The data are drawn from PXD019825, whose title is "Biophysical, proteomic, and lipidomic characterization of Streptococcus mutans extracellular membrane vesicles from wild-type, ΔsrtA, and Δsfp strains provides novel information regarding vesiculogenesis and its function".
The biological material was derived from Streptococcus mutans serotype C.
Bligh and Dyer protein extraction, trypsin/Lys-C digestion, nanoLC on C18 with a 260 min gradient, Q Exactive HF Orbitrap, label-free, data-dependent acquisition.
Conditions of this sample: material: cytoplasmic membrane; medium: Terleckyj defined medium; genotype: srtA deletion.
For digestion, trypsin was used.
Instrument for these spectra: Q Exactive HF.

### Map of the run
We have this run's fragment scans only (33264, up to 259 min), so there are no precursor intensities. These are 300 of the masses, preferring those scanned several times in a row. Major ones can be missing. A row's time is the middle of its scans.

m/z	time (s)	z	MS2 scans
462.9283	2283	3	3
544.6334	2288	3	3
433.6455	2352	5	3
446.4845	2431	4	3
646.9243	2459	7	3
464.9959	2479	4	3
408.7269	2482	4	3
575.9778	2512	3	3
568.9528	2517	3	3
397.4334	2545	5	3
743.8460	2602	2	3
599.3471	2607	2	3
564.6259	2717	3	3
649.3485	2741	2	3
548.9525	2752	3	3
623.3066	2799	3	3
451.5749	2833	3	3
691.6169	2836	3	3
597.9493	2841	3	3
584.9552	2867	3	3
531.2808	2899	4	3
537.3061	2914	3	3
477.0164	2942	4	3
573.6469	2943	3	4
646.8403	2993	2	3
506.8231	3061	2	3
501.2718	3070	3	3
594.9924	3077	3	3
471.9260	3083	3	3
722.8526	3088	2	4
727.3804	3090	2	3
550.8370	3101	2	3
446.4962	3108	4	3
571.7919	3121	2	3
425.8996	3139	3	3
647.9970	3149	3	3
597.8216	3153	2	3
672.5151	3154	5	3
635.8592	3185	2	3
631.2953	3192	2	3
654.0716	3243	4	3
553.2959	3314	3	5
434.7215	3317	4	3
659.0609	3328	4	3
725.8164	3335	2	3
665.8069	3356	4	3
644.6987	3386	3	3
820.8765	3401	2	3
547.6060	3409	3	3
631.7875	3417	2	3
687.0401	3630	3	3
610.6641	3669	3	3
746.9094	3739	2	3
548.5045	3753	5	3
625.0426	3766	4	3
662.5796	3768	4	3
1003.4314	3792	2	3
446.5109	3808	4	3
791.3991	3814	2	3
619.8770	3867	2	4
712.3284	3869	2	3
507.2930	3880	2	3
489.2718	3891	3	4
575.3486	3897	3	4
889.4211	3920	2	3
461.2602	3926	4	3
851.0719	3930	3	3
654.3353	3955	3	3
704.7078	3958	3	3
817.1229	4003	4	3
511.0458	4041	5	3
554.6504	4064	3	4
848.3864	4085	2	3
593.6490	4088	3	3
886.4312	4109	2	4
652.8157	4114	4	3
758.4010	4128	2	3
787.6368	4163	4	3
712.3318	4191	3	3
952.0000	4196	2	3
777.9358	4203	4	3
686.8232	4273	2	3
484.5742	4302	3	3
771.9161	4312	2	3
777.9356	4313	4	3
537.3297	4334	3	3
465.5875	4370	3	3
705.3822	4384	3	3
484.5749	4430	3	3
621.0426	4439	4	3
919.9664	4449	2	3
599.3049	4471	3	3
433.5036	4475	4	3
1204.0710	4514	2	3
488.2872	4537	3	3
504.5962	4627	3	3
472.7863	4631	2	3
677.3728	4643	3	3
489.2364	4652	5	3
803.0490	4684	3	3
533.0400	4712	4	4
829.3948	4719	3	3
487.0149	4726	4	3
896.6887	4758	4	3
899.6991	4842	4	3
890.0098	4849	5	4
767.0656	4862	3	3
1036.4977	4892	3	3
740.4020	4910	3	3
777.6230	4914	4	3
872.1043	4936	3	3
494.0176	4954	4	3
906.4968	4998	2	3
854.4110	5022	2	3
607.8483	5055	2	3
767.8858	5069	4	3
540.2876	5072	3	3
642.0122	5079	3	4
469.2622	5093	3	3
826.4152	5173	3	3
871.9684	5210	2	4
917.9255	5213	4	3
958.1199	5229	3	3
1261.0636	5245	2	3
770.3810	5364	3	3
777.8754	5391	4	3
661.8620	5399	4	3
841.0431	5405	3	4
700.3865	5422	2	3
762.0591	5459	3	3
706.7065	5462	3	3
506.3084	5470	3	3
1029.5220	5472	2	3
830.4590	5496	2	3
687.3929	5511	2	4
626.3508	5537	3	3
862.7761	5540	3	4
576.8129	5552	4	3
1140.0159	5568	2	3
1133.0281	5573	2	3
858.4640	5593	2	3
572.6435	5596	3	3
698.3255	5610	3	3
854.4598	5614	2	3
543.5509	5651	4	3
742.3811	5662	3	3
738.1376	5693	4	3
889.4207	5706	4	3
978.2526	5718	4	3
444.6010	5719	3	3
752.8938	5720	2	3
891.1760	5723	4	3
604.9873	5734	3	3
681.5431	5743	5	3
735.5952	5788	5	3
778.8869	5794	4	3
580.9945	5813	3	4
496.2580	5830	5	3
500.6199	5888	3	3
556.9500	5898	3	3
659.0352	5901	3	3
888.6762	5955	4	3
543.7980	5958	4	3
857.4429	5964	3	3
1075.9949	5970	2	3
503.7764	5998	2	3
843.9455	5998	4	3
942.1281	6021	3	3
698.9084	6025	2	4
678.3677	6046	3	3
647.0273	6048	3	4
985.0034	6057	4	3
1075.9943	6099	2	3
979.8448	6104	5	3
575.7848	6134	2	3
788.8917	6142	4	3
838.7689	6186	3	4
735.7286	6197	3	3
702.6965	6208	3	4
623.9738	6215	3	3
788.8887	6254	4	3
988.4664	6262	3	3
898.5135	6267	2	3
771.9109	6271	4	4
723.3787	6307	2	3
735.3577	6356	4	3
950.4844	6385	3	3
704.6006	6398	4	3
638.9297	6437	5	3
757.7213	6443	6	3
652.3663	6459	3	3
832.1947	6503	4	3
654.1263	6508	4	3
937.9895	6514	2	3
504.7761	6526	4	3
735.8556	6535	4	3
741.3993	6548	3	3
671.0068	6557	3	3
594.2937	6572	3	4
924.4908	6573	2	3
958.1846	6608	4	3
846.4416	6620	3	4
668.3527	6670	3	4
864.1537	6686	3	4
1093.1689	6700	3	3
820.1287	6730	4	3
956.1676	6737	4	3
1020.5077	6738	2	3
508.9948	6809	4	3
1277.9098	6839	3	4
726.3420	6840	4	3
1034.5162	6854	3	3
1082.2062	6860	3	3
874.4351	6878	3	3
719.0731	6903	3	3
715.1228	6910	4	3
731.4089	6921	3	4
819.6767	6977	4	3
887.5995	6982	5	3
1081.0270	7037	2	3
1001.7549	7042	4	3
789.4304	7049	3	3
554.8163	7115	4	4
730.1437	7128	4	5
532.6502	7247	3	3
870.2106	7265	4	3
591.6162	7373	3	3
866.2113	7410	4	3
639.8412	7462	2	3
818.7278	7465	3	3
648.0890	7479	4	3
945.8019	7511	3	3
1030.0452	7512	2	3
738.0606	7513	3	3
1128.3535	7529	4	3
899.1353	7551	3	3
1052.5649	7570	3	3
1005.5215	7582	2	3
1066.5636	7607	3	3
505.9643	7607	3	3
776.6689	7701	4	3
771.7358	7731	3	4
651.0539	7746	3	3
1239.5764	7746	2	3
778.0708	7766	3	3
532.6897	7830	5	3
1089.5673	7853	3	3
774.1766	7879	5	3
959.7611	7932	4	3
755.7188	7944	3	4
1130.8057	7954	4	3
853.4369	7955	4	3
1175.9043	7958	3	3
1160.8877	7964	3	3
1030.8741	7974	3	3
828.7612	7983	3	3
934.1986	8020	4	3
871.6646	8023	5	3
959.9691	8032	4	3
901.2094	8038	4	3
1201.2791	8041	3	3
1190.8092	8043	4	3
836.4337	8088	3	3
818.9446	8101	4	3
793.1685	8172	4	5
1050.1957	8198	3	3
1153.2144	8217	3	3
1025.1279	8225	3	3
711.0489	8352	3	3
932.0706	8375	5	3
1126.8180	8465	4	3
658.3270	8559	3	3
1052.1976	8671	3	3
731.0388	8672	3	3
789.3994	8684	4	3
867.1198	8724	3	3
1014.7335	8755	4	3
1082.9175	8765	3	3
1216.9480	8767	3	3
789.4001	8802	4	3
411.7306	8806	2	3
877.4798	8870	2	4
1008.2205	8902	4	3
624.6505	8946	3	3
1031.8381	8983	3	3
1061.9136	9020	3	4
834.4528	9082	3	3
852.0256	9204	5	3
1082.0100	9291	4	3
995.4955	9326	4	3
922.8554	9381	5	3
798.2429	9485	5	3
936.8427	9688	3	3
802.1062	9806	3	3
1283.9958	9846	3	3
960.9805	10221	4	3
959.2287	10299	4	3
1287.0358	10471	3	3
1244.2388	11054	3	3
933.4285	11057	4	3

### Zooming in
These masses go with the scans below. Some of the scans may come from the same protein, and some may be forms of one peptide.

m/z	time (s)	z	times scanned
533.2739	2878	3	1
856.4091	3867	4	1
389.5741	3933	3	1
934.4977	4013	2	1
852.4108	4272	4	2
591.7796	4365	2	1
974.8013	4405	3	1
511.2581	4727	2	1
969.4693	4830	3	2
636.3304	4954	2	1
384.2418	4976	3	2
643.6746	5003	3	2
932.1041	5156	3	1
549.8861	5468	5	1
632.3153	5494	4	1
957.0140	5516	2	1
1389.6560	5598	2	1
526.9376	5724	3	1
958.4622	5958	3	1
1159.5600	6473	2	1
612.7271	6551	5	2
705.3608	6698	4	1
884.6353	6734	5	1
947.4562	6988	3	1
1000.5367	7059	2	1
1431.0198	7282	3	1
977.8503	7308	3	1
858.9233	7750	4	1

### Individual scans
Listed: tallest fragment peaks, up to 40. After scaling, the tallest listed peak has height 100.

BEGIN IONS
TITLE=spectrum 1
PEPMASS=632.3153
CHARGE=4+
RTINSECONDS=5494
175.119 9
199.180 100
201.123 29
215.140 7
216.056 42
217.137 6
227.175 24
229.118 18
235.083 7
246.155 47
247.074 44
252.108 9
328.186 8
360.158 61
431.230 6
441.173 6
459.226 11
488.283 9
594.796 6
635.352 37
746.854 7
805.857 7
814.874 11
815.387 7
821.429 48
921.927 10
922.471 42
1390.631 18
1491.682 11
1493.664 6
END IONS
Possible sequences:
* IIMDLVVNHTSDEHTWFIEAR - 0.99
Identified fragments:
175.119	y1
199.180	a2
201.123	internal-DL-CO
227.175	b2
229.118	internal-DL
246.155	y2
247.074	internal-MD
252.108	internal-NH
328.186	internal-DLV
360.158	internal-IMD
441.173	internal-HTSD
459.226	internal-MDLV
488.283	y4
594.796	y9++
635.352	y5
814.874	y13++
821.429	y6
922.471	y7
1390.631	y11
1491.682	y12

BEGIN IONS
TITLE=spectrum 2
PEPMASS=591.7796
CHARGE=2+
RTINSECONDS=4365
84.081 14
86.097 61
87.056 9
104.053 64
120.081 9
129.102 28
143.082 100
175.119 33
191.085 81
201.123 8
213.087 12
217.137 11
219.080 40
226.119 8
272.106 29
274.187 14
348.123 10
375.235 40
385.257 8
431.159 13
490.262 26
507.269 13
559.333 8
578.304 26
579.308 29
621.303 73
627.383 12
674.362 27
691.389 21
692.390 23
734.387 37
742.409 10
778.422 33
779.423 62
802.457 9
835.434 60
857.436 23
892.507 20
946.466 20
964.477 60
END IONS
Possible sequences:
* SMETIMDSIR - 0.99
Identified fragments:
86.097	immonium L/I
104.053	immonium M
175.119	y1
191.085	a2
201.123	internal-SI
219.080	b2
348.123	b3
375.235	y3
431.159	b4-H2O
490.262	y4
621.303	y5
734.387	y6
835.434	y7
946.466	y8-H2O
964.477	y8
Probably mixed in: GTMLSIAFANR/2 at m/z 590.81, with y4 507.269, y5 578.304, y6 691.389, y7 778.422

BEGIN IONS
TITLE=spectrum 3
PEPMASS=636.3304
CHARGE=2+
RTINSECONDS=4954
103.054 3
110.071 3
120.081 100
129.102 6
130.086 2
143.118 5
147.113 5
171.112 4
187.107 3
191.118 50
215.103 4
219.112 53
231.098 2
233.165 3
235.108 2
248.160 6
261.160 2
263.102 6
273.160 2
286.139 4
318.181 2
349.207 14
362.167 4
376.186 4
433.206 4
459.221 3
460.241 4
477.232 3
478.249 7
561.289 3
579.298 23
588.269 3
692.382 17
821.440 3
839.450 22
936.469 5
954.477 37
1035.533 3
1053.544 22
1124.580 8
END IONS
Possible sequences:
* FAVDFLTETTK - 0.99
Identified fragments:
120.081	immonium F
129.102	y1-H2O
130.086	y1-NH3
143.118	internal-AV-CO
147.113	y1
171.112	internal-AV
187.107	internal-VD-CO
191.118	a2
215.103	internal-VD
219.112	b2
231.098	internal-TE
233.165	internal-FL-CO
235.108	internal-DF-CO
248.160	y2
261.160	internal-FL
263.102	internal-DF
286.139	internal-AVD
318.181	b3
349.207	y3
362.167	internal-VDF
376.186	internal-DFL
433.206	b4
460.241	y4-H2O
477.232	internal-DFLT
478.249	y4
561.289	y5-H2O
579.298	y5
692.382	y6
821.440	y7-H2O
839.450	y7
936.469	y8-H2O
954.477	y8
1035.533	y9-H2O
1053.544	y9
1124.580	y10

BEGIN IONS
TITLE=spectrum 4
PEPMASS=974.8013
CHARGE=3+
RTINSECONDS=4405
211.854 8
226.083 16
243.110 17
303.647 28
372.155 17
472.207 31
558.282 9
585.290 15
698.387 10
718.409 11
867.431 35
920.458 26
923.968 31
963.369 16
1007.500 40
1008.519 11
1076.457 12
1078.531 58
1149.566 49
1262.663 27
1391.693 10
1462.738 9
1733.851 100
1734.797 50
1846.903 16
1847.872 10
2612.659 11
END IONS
Possible sequences:
* NQEM(+15.99)SDELILPSSAELAASSDSNIEKK - 0.99
Identified fragments:
226.083	b2-NH3
243.110	b2
372.155	b3
472.207	internal-PSSAE
585.290	internal-PSSAEL
718.409	y6
867.431	y17++
920.458	y8
923.968	y18++
963.369	b8
1007.500	y9
1076.457	b9
1078.531	y10
1149.566	y11
1262.663	y12
1391.693	y13
1462.738	y14
1733.851	y17
1846.903	y18

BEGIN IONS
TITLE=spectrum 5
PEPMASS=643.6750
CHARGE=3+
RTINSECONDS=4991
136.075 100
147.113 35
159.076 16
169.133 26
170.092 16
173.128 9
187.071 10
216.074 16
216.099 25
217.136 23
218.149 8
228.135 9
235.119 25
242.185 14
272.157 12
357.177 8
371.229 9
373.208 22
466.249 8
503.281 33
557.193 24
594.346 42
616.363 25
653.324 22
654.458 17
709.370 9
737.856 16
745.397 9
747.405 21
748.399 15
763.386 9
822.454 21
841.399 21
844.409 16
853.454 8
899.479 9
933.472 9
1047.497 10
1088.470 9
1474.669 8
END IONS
Possible sequences:
* TGIAPHYILAM(+15.99)ELDQLK - 0.90
Identified fragments:
136.075	immonium Y
147.113	y1
159.076	b2
242.185	y2-H2O
272.157	b3
357.177	internal-LDQ
371.229	y3-NH3
373.208	y6++
503.281	y4
616.363	y5
745.397	y6
853.454	b8
899.479	y8-CH4SO

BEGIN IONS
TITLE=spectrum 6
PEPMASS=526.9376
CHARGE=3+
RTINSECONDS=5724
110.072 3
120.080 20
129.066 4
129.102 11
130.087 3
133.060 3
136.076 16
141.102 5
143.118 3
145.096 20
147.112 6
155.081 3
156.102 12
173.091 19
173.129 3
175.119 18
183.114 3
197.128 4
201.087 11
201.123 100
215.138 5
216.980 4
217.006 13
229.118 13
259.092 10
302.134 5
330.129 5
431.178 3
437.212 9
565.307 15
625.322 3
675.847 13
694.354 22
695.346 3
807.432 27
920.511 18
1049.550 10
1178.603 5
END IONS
Possible sequences:
* DITAEELLEKFDR - 0.99
Identified fragments:
120.080	immonium F
145.096	internal-TA-CO
155.081	internal-TA-H2O
173.091	internal-TA
175.119	y1
197.128	internal-IT-H2O
201.087	internal-AE
201.123	a2
215.138	internal-IT
229.118	b2
259.092	internal-EE
302.134	internal-TAE
330.129	internal-AEE
431.178	internal-TAEE
437.212	y3
565.307	y4
625.322	y10++
675.847	y11++
694.354	y5
807.432	y6
920.511	y7
1049.550	y8
1178.603	y9

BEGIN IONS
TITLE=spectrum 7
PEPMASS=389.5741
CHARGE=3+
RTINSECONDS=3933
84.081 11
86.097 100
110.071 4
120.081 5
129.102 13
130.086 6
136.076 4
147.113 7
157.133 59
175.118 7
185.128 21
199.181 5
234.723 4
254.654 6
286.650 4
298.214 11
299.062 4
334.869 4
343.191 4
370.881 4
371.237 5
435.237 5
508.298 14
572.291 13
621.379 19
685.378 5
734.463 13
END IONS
Possible sequences:
* ALAILLHLM(+15.99)R - 0.99
Identified fragments:
86.097	immonium L/I
110.071	immonium H
157.133	a2
175.118	y1
185.128	b2
254.654	y4-CH4SO++
286.650	y4++
298.214	internal-LAI
343.191	y5++
371.237	y3-CH4SO
435.237	y3
508.298	y4-CH4SO
572.291	y4
621.379	y5-CH4SO
685.378	y5
734.463	y6-CH4SO

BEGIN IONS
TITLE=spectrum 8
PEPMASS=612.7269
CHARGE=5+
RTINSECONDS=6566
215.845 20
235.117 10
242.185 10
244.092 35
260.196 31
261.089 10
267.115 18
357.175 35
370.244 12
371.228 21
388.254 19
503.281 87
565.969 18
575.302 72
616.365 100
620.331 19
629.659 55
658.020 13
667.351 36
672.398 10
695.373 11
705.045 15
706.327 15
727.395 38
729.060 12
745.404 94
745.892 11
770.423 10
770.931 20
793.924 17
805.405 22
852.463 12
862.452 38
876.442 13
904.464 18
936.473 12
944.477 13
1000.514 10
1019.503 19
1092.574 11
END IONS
Compared with scan 5, this peptide measures about 1130.59 Da heavier. Recurring here: that scan's y4, y5 and y6.
Possible sequences:
* KLSFDDVVDKTGIAPHYILAMELDQLK - 0.99
Identified fragments:
235.117	internal-PH
242.185	b2
244.092	internal-DQ
260.196	y2
261.089	internal-ME
357.175	internal-LDQ
370.244	y3-H2O
371.228	y3-NH3
388.254	y3
503.281	y4
575.302	b16+++
616.365	y5
629.659	b17+++
667.351	b18+++
705.045	b19+++
706.327	b6
727.395	y6-H2O
745.404	y6
793.924	b15++
805.405	b7
862.452	b16++
876.442	y7
904.464	b8
1000.514	b18++
1019.503	b9
1092.574	b20++

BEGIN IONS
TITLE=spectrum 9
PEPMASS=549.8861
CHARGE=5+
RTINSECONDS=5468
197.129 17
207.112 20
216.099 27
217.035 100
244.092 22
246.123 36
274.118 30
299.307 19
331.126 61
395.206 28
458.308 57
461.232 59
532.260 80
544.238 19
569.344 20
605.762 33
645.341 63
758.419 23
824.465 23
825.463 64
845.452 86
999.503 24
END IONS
Possible sequences:
* TNEYLEKYAHAVGLDPVSIIHGYR - 0.90
Identified fragments:
216.099	b2
395.206	y3
532.260	y4
645.341	y5
758.419	y6
845.452	y7

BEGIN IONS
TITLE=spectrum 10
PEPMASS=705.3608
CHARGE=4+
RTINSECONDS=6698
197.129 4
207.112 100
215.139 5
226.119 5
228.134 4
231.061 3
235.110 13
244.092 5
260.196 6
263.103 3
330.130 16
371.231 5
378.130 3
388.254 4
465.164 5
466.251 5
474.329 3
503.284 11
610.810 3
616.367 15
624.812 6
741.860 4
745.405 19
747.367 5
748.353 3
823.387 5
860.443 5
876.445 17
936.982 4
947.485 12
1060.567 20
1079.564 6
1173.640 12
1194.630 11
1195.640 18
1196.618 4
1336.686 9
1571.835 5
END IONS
Against scan 8, this peptide measures about 241.18 Da lighter. The peaks in common include scan 8's y2, y3, y4, y5, y6 and y7. Moved by the same mass, divided by the ion's charge: scan 8's b16++ to 741.860 (b14++ here).
Possible sequences:
* SFDDVVDKTGIAPHYILAMELDQLK - 0.99
Identified fragments:
207.112	a2
231.061	internal-DD
235.110	b2
244.092	internal-DQ
260.196	y2
263.103	internal-FD
330.130	internal-DDV
371.231	y3-NH3
378.130	internal-FDD
388.254	y3
465.164	b4
503.284	y4
616.367	y5
624.812	b12++
741.860	b14++
745.405	y6
823.387	b15++
876.445	y7
947.485	y8
1060.567	y9
1173.640	y10
1336.686	b24++

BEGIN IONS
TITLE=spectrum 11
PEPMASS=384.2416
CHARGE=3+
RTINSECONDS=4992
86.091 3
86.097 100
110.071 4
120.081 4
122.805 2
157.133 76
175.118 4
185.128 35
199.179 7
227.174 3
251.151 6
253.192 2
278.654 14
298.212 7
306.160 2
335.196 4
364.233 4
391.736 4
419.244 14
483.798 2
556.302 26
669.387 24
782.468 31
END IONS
Relative to scan 7, this peptide measures about 16.00 Da lighter. Recurring here: scan 7's b2 and y1. Moved by the same mass, divided by the ion's charge: scan 7's y3 to 419.244, y4 to 556.302, y4++ to 278.654, y5 to 669.387, y5++ to 335.196.
Possible sequences:
* ALAILLHLMR - 0.99
Identified fragments:
86.097	immonium L/I
110.071	immonium H
157.133	a2
175.118	y1
185.128	b2
199.179	internal-IL-CO
227.174	internal-IL
251.151	internal-LH
278.654	y4++
298.212	internal-LAI
306.160	y2
335.196	y5++
364.233	internal-LLH
391.736	y6++
419.244	y3
483.798	y8++
556.302	y4
669.387	y5
782.468	y6

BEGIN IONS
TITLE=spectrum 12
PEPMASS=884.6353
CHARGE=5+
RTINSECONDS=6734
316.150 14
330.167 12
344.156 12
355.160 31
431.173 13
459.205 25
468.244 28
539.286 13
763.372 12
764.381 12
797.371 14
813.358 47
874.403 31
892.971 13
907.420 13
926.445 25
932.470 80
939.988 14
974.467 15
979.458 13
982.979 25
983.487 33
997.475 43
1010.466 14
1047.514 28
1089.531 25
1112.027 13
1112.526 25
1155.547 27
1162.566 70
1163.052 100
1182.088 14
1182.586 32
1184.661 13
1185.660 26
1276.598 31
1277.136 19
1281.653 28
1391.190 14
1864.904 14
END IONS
Possible sequences:
* SIEEPQELAIDSLDVTQNITEETPQIEDFKVESEEASKK - 0.90
Identified fragments:
316.150	internal-IDS
330.167	b3
344.156	internal-TQN
355.160	internal-EPQ
431.173	internal-DSLD
459.205	b4
468.244	internal-PQEL
763.372	y13++
813.358	b7
907.420	y8
926.445	b8
932.470	y16++
974.467	y17-NH3++
979.458	b9-H2O
982.979	y17++
983.487	y17++ iso1
997.475	b9
1047.514	y18++
1112.027	y19++
1112.526	y19++ iso1
1162.566	y20++
1281.653	y11
1864.904	b33++

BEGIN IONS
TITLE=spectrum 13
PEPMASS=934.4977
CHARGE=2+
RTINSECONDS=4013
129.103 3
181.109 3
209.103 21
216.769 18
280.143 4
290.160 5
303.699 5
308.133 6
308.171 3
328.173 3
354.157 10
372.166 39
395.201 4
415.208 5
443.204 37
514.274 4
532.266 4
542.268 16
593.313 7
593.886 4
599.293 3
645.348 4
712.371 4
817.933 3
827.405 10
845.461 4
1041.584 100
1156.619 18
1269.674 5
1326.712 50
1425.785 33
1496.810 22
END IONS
Compared with scan 9, the neutral mass is about 877.41 Da lighter. Shared peaks include scan 9's y3, y4, y5 and y7.
Possible sequences:
* YAHAVGLDPVSIIHGYR - 0.99
Identified fragments:
181.109	internal-AH-CO
209.103	internal-AH
308.171	internal-HAV
354.157	b3-H2O
372.166	b3
395.201	y3
415.208	a4
443.204	b4
514.274	a5
532.266	y4
542.268	b5
599.293	b6
645.348	y5
712.371	b7
827.405	b8
845.461	y7
1041.584	y9
1156.619	y10
1269.674	y11
1326.712	y12
1425.785	y13
1496.810	y14

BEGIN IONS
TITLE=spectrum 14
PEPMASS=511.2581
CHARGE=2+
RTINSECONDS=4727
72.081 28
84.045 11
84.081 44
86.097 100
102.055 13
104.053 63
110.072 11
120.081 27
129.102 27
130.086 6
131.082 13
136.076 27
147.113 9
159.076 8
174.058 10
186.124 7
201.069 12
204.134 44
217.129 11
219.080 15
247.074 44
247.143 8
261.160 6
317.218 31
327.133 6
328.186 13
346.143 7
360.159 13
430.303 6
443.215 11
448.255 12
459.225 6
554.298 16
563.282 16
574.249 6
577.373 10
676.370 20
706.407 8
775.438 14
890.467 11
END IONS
Possible sequences:
* MDVIDMIGK - 0.99
Identified fragments:
72.081	immonium V
84.081	immonium K-NH3
86.097	immonium L/I
104.053	immonium M
129.102	y1-H2O
130.086	y1-NH3
147.113	y1
186.124	y2-H2O
204.134	y2
219.080	a2
247.074	b2
317.218	y3
328.186	internal-DVI
346.143	b3
360.159	internal-IDM
443.215	internal-DVID
448.255	y4
459.225	b4
563.282	y5
574.249	b5
676.370	y6
775.438	y7
890.467	y8
Probably mixed in: KVYYISAEFLIGK/3 at m/z 510.96, with y4 430.303, b4 554.298, y5 577.373, y6 706.407

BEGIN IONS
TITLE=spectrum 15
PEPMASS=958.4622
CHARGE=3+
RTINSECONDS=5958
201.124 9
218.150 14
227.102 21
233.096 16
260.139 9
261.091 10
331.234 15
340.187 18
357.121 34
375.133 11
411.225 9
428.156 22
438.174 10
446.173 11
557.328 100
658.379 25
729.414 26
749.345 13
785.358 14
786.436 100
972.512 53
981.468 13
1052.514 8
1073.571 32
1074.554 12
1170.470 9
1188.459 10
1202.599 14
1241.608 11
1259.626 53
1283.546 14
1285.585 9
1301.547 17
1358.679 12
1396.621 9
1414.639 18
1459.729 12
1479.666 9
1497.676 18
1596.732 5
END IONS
Possible sequences:
* EMNAASFGQHDLLTVGETWGATPEIAK - 0.99
Identified fragments:
201.124	y2-NH3
218.150	y2
227.102	internal-PE
233.096	a2
261.091	b2
331.234	y3
340.187	internal-PEI
357.121	b3-H2O
375.133	b3
411.225	internal-PEIA
428.156	b4-H2O
438.174	internal-GQHD
446.173	b4
557.328	y5
658.379	y6
729.414	y7
749.345	b14-H2O++
786.436	y8
972.512	y9
1073.571	y10
1170.470	b11-H2O
1188.459	b11
1202.599	y11
1241.608	y12-H2O
1259.626	y12
1283.546	b12-H2O
1301.547	b12
1358.679	y13
1396.621	b13-H2O
1414.639	b13
1459.729	y14
1497.676	b14-H2O
1596.732	b15-H2O

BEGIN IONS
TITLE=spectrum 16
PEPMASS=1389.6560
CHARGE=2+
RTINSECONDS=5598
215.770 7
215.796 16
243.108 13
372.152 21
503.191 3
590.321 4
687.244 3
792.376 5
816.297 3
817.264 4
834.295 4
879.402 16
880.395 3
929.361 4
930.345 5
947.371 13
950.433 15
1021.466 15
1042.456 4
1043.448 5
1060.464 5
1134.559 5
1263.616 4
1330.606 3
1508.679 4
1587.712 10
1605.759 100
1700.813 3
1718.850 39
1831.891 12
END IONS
Possible sequences:
* NQEMSDELILPSSAELAASSDSNIEK - 0.99
Identified fragments:
243.108	b2
372.152	b3
503.191	b4
590.321	y5
687.244	b6-H2O
792.376	y7
816.297	b7-H2O
817.264	b7-NH3
834.295	b7
879.402	y8
929.361	b8-H2O
930.345	b8-NH3
947.371	b8
950.433	y9
1021.466	y10
1042.456	b9-H2O
1043.448	b9-NH3
1060.464	b9
1134.559	y11
1263.616	y12
1508.679	y15
1605.759	y16
1700.813	y17-H2O
1718.850	y17

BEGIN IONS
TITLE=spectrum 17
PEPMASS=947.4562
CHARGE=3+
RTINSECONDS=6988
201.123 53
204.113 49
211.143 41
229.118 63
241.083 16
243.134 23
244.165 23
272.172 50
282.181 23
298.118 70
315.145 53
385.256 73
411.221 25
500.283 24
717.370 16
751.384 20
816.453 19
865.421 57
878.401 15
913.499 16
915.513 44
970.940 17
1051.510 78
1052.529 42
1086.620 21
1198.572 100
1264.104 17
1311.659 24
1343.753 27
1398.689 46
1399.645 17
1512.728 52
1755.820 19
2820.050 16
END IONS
Possible sequences:
* WQTELELGQGWNSLFWNNHDLPR - 0.99
Identified fragments:
201.123	internal-SL
211.143	internal-LP
229.118	internal-DL
243.134	internal-EL
272.172	y2
298.118	b2-NH3
315.145	b2
385.256	y3
500.283	y4
751.384	y6
865.421	y7
1051.510	y8
1198.572	y9
1311.659	y10
1398.689	y11
1512.728	y12
1755.820	y14

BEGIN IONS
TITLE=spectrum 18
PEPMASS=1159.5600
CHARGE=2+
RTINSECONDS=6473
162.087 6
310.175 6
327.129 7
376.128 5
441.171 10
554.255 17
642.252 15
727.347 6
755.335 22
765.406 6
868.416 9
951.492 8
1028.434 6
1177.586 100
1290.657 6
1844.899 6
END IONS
Possible sequences:
* AVSGC(+57.02)PNDNLIPEWNDLIYK - 0.90
Identified fragments:
310.175	y2
327.129	internal-PND
441.171	internal-PNDN
554.255	internal-PNDNL
642.252	internal-PEWND
755.335	internal-PEWNDL
765.406	y6
951.492	y7
1028.434	b10
1177.586	y9
1290.657	y10

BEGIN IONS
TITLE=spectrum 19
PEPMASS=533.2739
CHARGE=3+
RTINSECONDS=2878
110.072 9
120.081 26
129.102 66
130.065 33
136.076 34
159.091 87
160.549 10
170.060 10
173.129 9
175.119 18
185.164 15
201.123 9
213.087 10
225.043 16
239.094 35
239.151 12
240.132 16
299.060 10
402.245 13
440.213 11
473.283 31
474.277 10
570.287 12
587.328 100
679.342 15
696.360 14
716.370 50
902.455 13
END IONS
Possible sequences:
* KQPDLNWENANLR - 0.99
Identified fragments:
120.081	b2-H2O++
159.091	immonium W
175.119	y1
213.087	internal-PD
239.151	b2-H2O
240.132	b2-NH3
402.245	y3
440.213	internal-PDLN
473.283	y4
587.328	y5
679.342	b6-NH3
696.360	b6
716.370	y6
902.455	y7

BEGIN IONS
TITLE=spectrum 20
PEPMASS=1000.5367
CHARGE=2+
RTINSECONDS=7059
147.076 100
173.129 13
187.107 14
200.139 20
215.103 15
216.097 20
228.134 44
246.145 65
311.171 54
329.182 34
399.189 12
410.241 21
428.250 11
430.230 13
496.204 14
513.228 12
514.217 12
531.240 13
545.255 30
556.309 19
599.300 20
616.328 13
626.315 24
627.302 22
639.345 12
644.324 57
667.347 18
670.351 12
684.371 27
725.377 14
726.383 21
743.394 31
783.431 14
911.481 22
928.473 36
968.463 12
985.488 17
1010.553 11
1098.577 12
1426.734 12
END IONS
Possible sequences:
* VDTTNLVNAGLTNINLTVQ - 0.99
Identified fragments:
147.076	y1
187.107	a2
215.103	b2
216.097	internal-TN
228.134	y2-H2O
246.145	y2
329.182	y3-H2O
399.189	b4-H2O
428.250	internal-TNLV
430.230	internal-TTNL
513.228	b5-H2O
514.217	b5-NH3
531.240	b5
556.309	y5-H2O
616.328	a6
626.315	b6-H2O
627.302	b6-NH3
644.324	b6
725.377	b7-H2O
743.394	b7
783.431	y7-H2O
928.473	b9
968.463	b10-NH3
985.488	b10
1098.577	b11

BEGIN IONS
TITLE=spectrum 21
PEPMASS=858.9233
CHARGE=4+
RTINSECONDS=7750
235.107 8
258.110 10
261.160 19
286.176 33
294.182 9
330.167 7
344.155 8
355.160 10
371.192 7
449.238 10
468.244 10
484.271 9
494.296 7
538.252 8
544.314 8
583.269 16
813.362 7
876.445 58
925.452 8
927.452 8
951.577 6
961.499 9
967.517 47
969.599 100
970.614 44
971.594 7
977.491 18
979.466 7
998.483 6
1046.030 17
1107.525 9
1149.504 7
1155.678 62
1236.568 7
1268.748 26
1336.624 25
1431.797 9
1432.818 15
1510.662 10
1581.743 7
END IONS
Possible sequences:
* SIEEPQELAIDSLDVTQNITEETPQIEDFK as its M+1 isotope - 0.55
Identified fragments:
294.182	y2
330.167	b3
344.155	internal-TQN
355.160	internal-EPQ
371.192	internal-QEL
468.244	internal-PQEL
538.252	y4
583.269	internal-PQIED
813.362	b7
876.445	y7
977.491	y8
979.466	b9-H2O
1336.624	y11

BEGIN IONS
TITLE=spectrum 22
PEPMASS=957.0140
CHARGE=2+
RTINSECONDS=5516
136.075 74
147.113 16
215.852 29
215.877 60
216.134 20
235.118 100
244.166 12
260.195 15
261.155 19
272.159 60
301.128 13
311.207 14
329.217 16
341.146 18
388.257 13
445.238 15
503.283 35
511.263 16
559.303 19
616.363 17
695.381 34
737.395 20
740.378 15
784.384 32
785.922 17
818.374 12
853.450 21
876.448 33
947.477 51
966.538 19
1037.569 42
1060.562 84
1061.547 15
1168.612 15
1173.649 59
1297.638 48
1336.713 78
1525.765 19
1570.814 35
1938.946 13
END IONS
Compared with scan 5, this peptide measures about 15.99 Da lighter. The peaks in common include scan 5's b3, b8, y1, y4 and y5.
Possible sequences:
* TGIAPHYILAMELDQLK - 0.99
Identified fragments:
136.075	immonium Y
147.113	y1
235.118	internal-PH
244.166	a3
260.195	y2
272.159	b3
301.128	internal-HY
388.257	y3
503.283	y4
511.263	internal-PHYI
559.303	b6-H2O
616.363	y5
695.381	internal-PHYILA
737.395	y12++
740.378	b7
785.922	y13++
853.450	b8
876.448	y7
947.477	y8
966.538	b9
1037.569	b10
1060.562	y9
1168.612	b11
1173.649	y10
1297.638	b12
1336.713	y11
1525.765	b14
1570.814	y13

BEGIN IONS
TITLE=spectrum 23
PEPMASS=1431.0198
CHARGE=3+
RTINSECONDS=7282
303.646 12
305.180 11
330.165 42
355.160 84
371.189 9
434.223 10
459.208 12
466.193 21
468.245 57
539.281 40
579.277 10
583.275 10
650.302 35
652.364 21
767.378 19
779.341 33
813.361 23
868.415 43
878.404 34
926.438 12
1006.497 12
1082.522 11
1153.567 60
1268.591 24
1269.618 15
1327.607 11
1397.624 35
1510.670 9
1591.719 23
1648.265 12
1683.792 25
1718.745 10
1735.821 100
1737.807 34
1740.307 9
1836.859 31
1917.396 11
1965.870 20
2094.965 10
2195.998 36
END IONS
Against scan 12, the neutral mass is about 128.10 Da lighter. Shared peaks include that scan's b3, b4, b7 and b8. Moved by the same mass, divided by the ion's charge: scan 12's y11 to 1153.567 (y10 here), y16++ to 868.415 (y15++ here).
Possible sequences:
* SIEEPQELAIDSLDVTQNITEETPQIEDFKVESEEASK - 0.90
Identified fragments:
305.180	y3
330.165	b3
355.160	internal-EPQ
371.189	internal-QEL
434.223	y4
459.208	b4
468.245	internal-PQEL
539.281	internal-PQELA
650.302	y6
652.364	internal-PQELAI
779.341	y7
813.361	b7
868.415	y15++
878.404	y8
926.438	b8
1006.497	y9
1153.567	y10
1268.591	y11
1397.624	y12
1735.821	y15
1836.859	y16
2094.965	y18
2195.998	y19

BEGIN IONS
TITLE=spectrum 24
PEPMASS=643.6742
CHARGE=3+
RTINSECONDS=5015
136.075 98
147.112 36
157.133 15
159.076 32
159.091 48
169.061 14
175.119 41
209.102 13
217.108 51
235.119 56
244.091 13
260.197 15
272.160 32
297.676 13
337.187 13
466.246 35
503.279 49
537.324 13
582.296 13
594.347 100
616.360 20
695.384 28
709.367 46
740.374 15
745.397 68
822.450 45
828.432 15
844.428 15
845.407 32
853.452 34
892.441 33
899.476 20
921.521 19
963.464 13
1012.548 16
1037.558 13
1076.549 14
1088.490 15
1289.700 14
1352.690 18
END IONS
Same precursor as scan 5 and at about the same time. Shared peaks include scan 5's b2, b3, b8, y1, y4, y5 and y6.
Possible sequences:
* TGIAPHYILAM(+15.99)ELDQLK - 0.99
Identified fragments:
136.075	immonium Y
147.112	y1
159.076	b2
235.119	internal-PH
244.091	internal-DQ
260.197	y2
272.160	b3
503.279	y4
616.360	y5
695.384	internal-PHYILA
740.374	b7
745.397	y6
853.452	b8
892.441	y7
899.476	y8-CH4SO
963.464	y8
1037.558	b10
1076.549	y9
1352.690	y11

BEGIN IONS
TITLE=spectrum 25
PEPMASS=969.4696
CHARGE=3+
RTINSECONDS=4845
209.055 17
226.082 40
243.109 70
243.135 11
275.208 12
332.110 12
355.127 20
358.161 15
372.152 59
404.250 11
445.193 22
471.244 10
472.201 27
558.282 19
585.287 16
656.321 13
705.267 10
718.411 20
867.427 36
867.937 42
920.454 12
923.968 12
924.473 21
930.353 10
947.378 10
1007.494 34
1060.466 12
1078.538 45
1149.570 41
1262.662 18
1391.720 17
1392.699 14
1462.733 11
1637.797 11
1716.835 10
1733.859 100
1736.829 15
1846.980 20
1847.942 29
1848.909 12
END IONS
Compared with scan 4, this peptide measures about 16.00 Da lighter. Shared peaks include scan 4's y10, y11, y12, y13, y14, y17, y17++ and y18++. Moved by the same mass: scan 4's b8 to 947.378, b9 to 1060.466.
Possible sequences:
* NQEMSDELILPSSAELAASSDSNIEKK - 0.99
Identified fragments:
226.082	b2-NH3
243.109	b2
243.135	internal-EL
275.208	y2
332.110	internal-SDE
355.127	b3-NH3
358.161	internal-DEL
372.152	b3
404.250	y3
445.193	internal-SDEL
471.244	internal-DELI
472.201	internal-PSSAE
585.287	internal-PSSAEL
718.411	y6
867.427	y17++
923.968	y18++
924.473	y18++ iso1
930.353	b8-NH3
947.378	b8
1007.494	y9
1060.466	b9
1078.538	y10
1149.570	y11
1262.662	y12
1391.720	y13
1462.733	y14
1716.835	y17-NH3
1733.859	y17

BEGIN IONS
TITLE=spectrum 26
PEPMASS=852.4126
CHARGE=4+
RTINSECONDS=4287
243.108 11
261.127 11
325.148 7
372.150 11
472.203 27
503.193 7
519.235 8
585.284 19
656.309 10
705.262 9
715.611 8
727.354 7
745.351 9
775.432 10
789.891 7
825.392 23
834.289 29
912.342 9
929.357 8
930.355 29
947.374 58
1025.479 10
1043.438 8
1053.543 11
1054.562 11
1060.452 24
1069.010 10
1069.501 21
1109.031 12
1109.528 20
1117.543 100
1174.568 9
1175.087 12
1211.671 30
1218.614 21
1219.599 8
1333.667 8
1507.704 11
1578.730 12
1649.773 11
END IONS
Compared with scan 25, the neutral mass is about 500.23 Da heavier. The peaks in common include that scan's b2, b3, b8 and b9. Moved by the same mass, divided by the ion's charge: that scan's y2 to 775.432 (y6 here), y9 to 1507.704 (y13 here), y11 to 1649.773 (y15 here), y17++ to 1117.543 (y21++ here).
Possible sequences:
* NQEMSDELILPSSAELAASSDSNIEKKNEEK - 0.99
Identified fragments:
243.108	b2
372.150	b3
472.203	internal-PSSAE
503.193	b4
519.235	y4
585.284	internal-PSSAEL
705.262	b6
745.351	y21+++
775.432	y6
789.891	y14++
825.392	y15++
834.289	b7
929.357	b8-H2O
930.355	b8-NH3
947.374	b8
1025.479	y19++
1043.438	b9-NH3
1060.452	b9
1069.010	y20++
1109.031	y21-NH3++
1109.528	y21-NH3++ iso1
1117.543	y21++
1218.614	y10
1333.667	y11
1507.704	y13
1578.730	y14
1649.773	y15

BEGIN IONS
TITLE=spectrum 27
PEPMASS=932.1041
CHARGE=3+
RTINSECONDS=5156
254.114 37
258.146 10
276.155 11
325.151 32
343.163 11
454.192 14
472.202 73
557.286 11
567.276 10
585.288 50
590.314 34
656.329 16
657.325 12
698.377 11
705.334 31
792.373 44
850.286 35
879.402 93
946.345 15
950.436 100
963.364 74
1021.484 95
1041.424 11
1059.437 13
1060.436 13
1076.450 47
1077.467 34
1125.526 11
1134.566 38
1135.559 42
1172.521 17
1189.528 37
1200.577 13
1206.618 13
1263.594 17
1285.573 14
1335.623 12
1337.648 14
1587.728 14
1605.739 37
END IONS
Relative to scan 16, this peptide measures about 15.99 Da heavier. The peaks in common include that scan's y5, y7, y8, y9, y10, y11, y12 and y16. Moved by the same mass: that scan's b7 to 850.286, b8 to 963.364, b9 to 1076.450.
Possible sequences:
* NQEM(+15.99)SDELILPSSAELAASSDSNIEK - 0.99
Identified fragments:
258.146	y2-H2O
276.155	y2
343.163	internal-PSSA
472.202	internal-PSSAE
585.288	internal-PSSAEL
590.314	y5
705.334	y6
792.373	y7
850.286	b7
879.402	y8
946.345	b8-NH3
950.436	y9
963.364	b8
1021.484	y10
1059.437	b9-NH3
1060.436	b9-NH3 iso1
1076.450	b9
1134.566	y11
1135.559	y11 iso1
1172.521	b10-NH3
1189.528	b10
1263.594	y12
1587.728	y16-H2O
1605.739	y16

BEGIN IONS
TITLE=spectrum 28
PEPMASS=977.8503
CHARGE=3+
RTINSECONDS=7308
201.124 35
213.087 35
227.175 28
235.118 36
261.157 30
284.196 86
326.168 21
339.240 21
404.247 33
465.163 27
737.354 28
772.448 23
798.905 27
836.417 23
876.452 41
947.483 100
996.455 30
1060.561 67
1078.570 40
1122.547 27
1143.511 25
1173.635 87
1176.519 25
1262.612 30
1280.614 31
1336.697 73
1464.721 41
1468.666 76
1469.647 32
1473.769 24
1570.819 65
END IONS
Compared with scan 10, this peptide measures about 113.11 Da heavier. The peaks in common include that scan's y7, y8, y9 and y10.
Possible sequences:
* LSFDDVVDKTGIAPHYILAMELDQLK - 0.90
Identified fragments:
201.124	b2
227.175	internal-IL
235.118	internal-PH
876.452	y7
947.483	y8
1060.561	y9
1078.570	y19++
1173.635	y10
1336.697	y11
1473.769	y12
1570.819	y13

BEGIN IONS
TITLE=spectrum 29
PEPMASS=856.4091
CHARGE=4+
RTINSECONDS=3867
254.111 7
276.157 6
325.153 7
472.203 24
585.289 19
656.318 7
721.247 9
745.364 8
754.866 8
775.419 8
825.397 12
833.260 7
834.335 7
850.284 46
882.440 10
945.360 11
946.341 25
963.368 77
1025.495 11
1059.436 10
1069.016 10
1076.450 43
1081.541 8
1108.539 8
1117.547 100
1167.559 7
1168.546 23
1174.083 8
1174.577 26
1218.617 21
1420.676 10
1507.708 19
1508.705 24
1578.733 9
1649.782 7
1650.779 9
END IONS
Relative to scan 26, this peptide measures about 15.99 Da heavier. Recurring here: scan 26's y13, y14, y15, y15++, y19++, y20++, y21++ and y21+++. Shifted by that mass: scan 26's b6 to 721.247, b7 to 850.284, b8 to 963.368, b9 to 1076.450.
Possible sequences:
* NQEM(+15.99)SDELILPSSAELAASSDSNIEKKNEEK - 0.90
Identified fragments:
276.157	y2
472.203	internal-PSSAE
585.289	internal-PSSAEL
721.247	b6
745.364	y21+++
775.419	y6
825.397	y15++
833.260	b7-NH3
850.284	b7
945.360	b8-H2O
946.341	b8-NH3
963.368	b8
1025.495	y19++
1059.436	b9-NH3
1069.016	y20++
1076.450	b9
1108.539	y21-H2O++
1117.547	y21++
1174.083	y22++
1218.617	y10
1420.676	y12
1507.708	y13
1508.705	y13 iso1
1578.733	y14
1649.782	y15
1650.779	y15 iso1

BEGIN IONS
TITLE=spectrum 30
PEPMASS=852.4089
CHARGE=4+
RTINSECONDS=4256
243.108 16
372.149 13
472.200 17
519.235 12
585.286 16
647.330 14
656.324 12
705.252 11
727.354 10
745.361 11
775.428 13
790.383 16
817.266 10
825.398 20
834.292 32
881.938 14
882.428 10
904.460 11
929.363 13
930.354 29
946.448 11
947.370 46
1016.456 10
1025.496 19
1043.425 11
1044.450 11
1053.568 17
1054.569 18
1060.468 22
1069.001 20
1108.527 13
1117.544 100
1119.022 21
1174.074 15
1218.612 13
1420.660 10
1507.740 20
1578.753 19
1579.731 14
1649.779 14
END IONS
Same precursor as scan 26. Recurring here: scan 26's y10, y14, y15, y15++, y19++, y20++, y21++ and y21+++.
Possible sequences:
* NQEMSDELILPSSAELAASSDSNIEKKNEEK - 0.99
Identified fragments:
243.108	b2
372.149	b3
472.200	internal-PSSAE
519.235	y4
585.286	internal-PSSAEL
647.330	y5
705.252	b6
745.361	y21+++
775.428	y6
817.266	b7-NH3
825.398	y15++
834.292	b7
881.938	y16++
904.460	y7
929.363	b8-H2O
930.354	b8-NH3
946.448	y17++
947.370	b8
1025.496	y19++
1043.425	b9-NH3
1060.468	b9
1069.001	y20++
1108.527	y21-H2O++
1117.544	y21++
1174.074	y22++
1218.612	y10
1420.660	y12
1507.740	y13
1578.753	y14
1649.779	y15

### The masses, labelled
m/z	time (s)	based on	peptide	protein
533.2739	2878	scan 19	KQPDLNWENANLR	dexB
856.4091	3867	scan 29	NQEM(+15.99)SDELILPSSAELAASSDSNIEKKNEEK	Helix-turn-helix domain-containing protein (A0AAX1K288)
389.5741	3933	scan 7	ALAILLHLM(+15.99)R	dexB
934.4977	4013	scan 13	YAHAVGLDPVSIIHGYR	Helix-turn-helix domain-containing protein (A0AAX1K288)
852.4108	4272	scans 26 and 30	NQEMSDELILPSSAELAASSDSNIEKKNEEK	Helix-turn-helix domain-containing protein (A0AAX1K288)
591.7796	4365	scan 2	SMETIMDSIR	dexB
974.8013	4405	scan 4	NQEM(+15.99)SDELILPSSAELAASSDSNIEKK	Helix-turn-helix domain-containing protein (A0AAX1K288)
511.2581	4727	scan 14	MDVIDMIGK	dexB
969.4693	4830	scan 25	NQEMSDELILPSSAELAASSDSNIEKK	Helix-turn-helix domain-containing protein (A0AAX1K288)
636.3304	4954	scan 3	FAVDFLTETTK	gltB
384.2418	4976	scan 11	ALAILLHLMR	dexB
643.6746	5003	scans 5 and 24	TGIAPHYILAM(+15.99)ELDQLK	Helix-turn-helix domain-containing protein (A0AAX1K288)
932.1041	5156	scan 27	NQEM(+15.99)SDELILPSSAELAASSDSNIEK	Helix-turn-helix domain-containing protein (A0AAX1K288)
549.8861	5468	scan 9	TNEYLEKYAHAVGLDPVSIIHGYR	Helix-turn-helix domain-containing protein (A0AAX1K288)
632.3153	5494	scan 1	IIMDLVVNHTSDEHTWFIEAR	a variant or close relative of dexB
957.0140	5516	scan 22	TGIAPHYILAMELDQLK	Helix-turn-helix domain-containing protein (A0AAX1K288)
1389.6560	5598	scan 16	NQEMSDELILPSSAELAASSDSNIEK	Helix-turn-helix domain-containing protein (A0AAX1K288)
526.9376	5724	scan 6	DITAEELLEKFDR	gltB
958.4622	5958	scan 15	EMNAASFGQHDLLTVGETWGATPEIAK	dexB
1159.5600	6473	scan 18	AVSGC(+57.02)PNDNLIPEWNDLIYK	gltB
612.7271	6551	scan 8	KLSFDDVVDKTGIAPHYILAMELDQLK	Helix-turn-helix domain-containing protein (A0AAX1K288)
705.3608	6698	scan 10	SFDDVVDKTGIAPHYILAMELDQLK	Helix-turn-helix domain-containing protein (A0AAX1K288)
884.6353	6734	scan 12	SIEEPQELAIDSLDVTQNITEETPQIEDFKVESEEASKK	Helix-turn-helix domain-containing protein (A0AAX1K288)
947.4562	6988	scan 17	WQTELELGQGWNSLFWNNHDLPR	dexB
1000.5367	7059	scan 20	VDTTNLVNAGLTNINLTVQ	Helix-turn-helix domain-containing protein (A0AAX1K288)
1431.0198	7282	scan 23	SIEEPQELAIDSLDVTQNITEETPQIEDFKVESEEASK	Helix-turn-helix domain-containing protein (A0AAX1K288)
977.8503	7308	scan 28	LSFDDVVDKTGIAPHYILAMELDQLK	Helix-turn-helix domain-containing protein (A0AAX1K288)
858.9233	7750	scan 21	SIEEPQELAIDSLDVTQNITEETPQIEDFK as its M+1 isotope (uncertain)	Helix-turn-helix domain-containing protein (A0AAX1K288), if the peptide is right

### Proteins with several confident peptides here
- Scans 1, 2, 7, 11, 14, 15, 17 and 19: 7 peptides of Glucan 1,6-alpha-glucosidase (dexB, Q99040) or of its close relatives.
- Scans 3, 6 and 18: 3 peptides of NADPH-dependent glutamate synthase (Small subunit) (gltB, Q8CWY8). These scans cover residues 65-84, 231-243 and 268-278 of its 478 residues.
- Scans 4, 5, 8, 9, 10, 12, 13, 16, 20, 22, 23, 24, 25, 26, 27, 28, 29 and 30: 12 peptides of Helix-turn-helix domain-containing protein (IGS65_007530, A0AAX1K288). These scans cover residues 16-42, 49-142 and 307-325 of its 325 residues. Scan 21 may belong here too.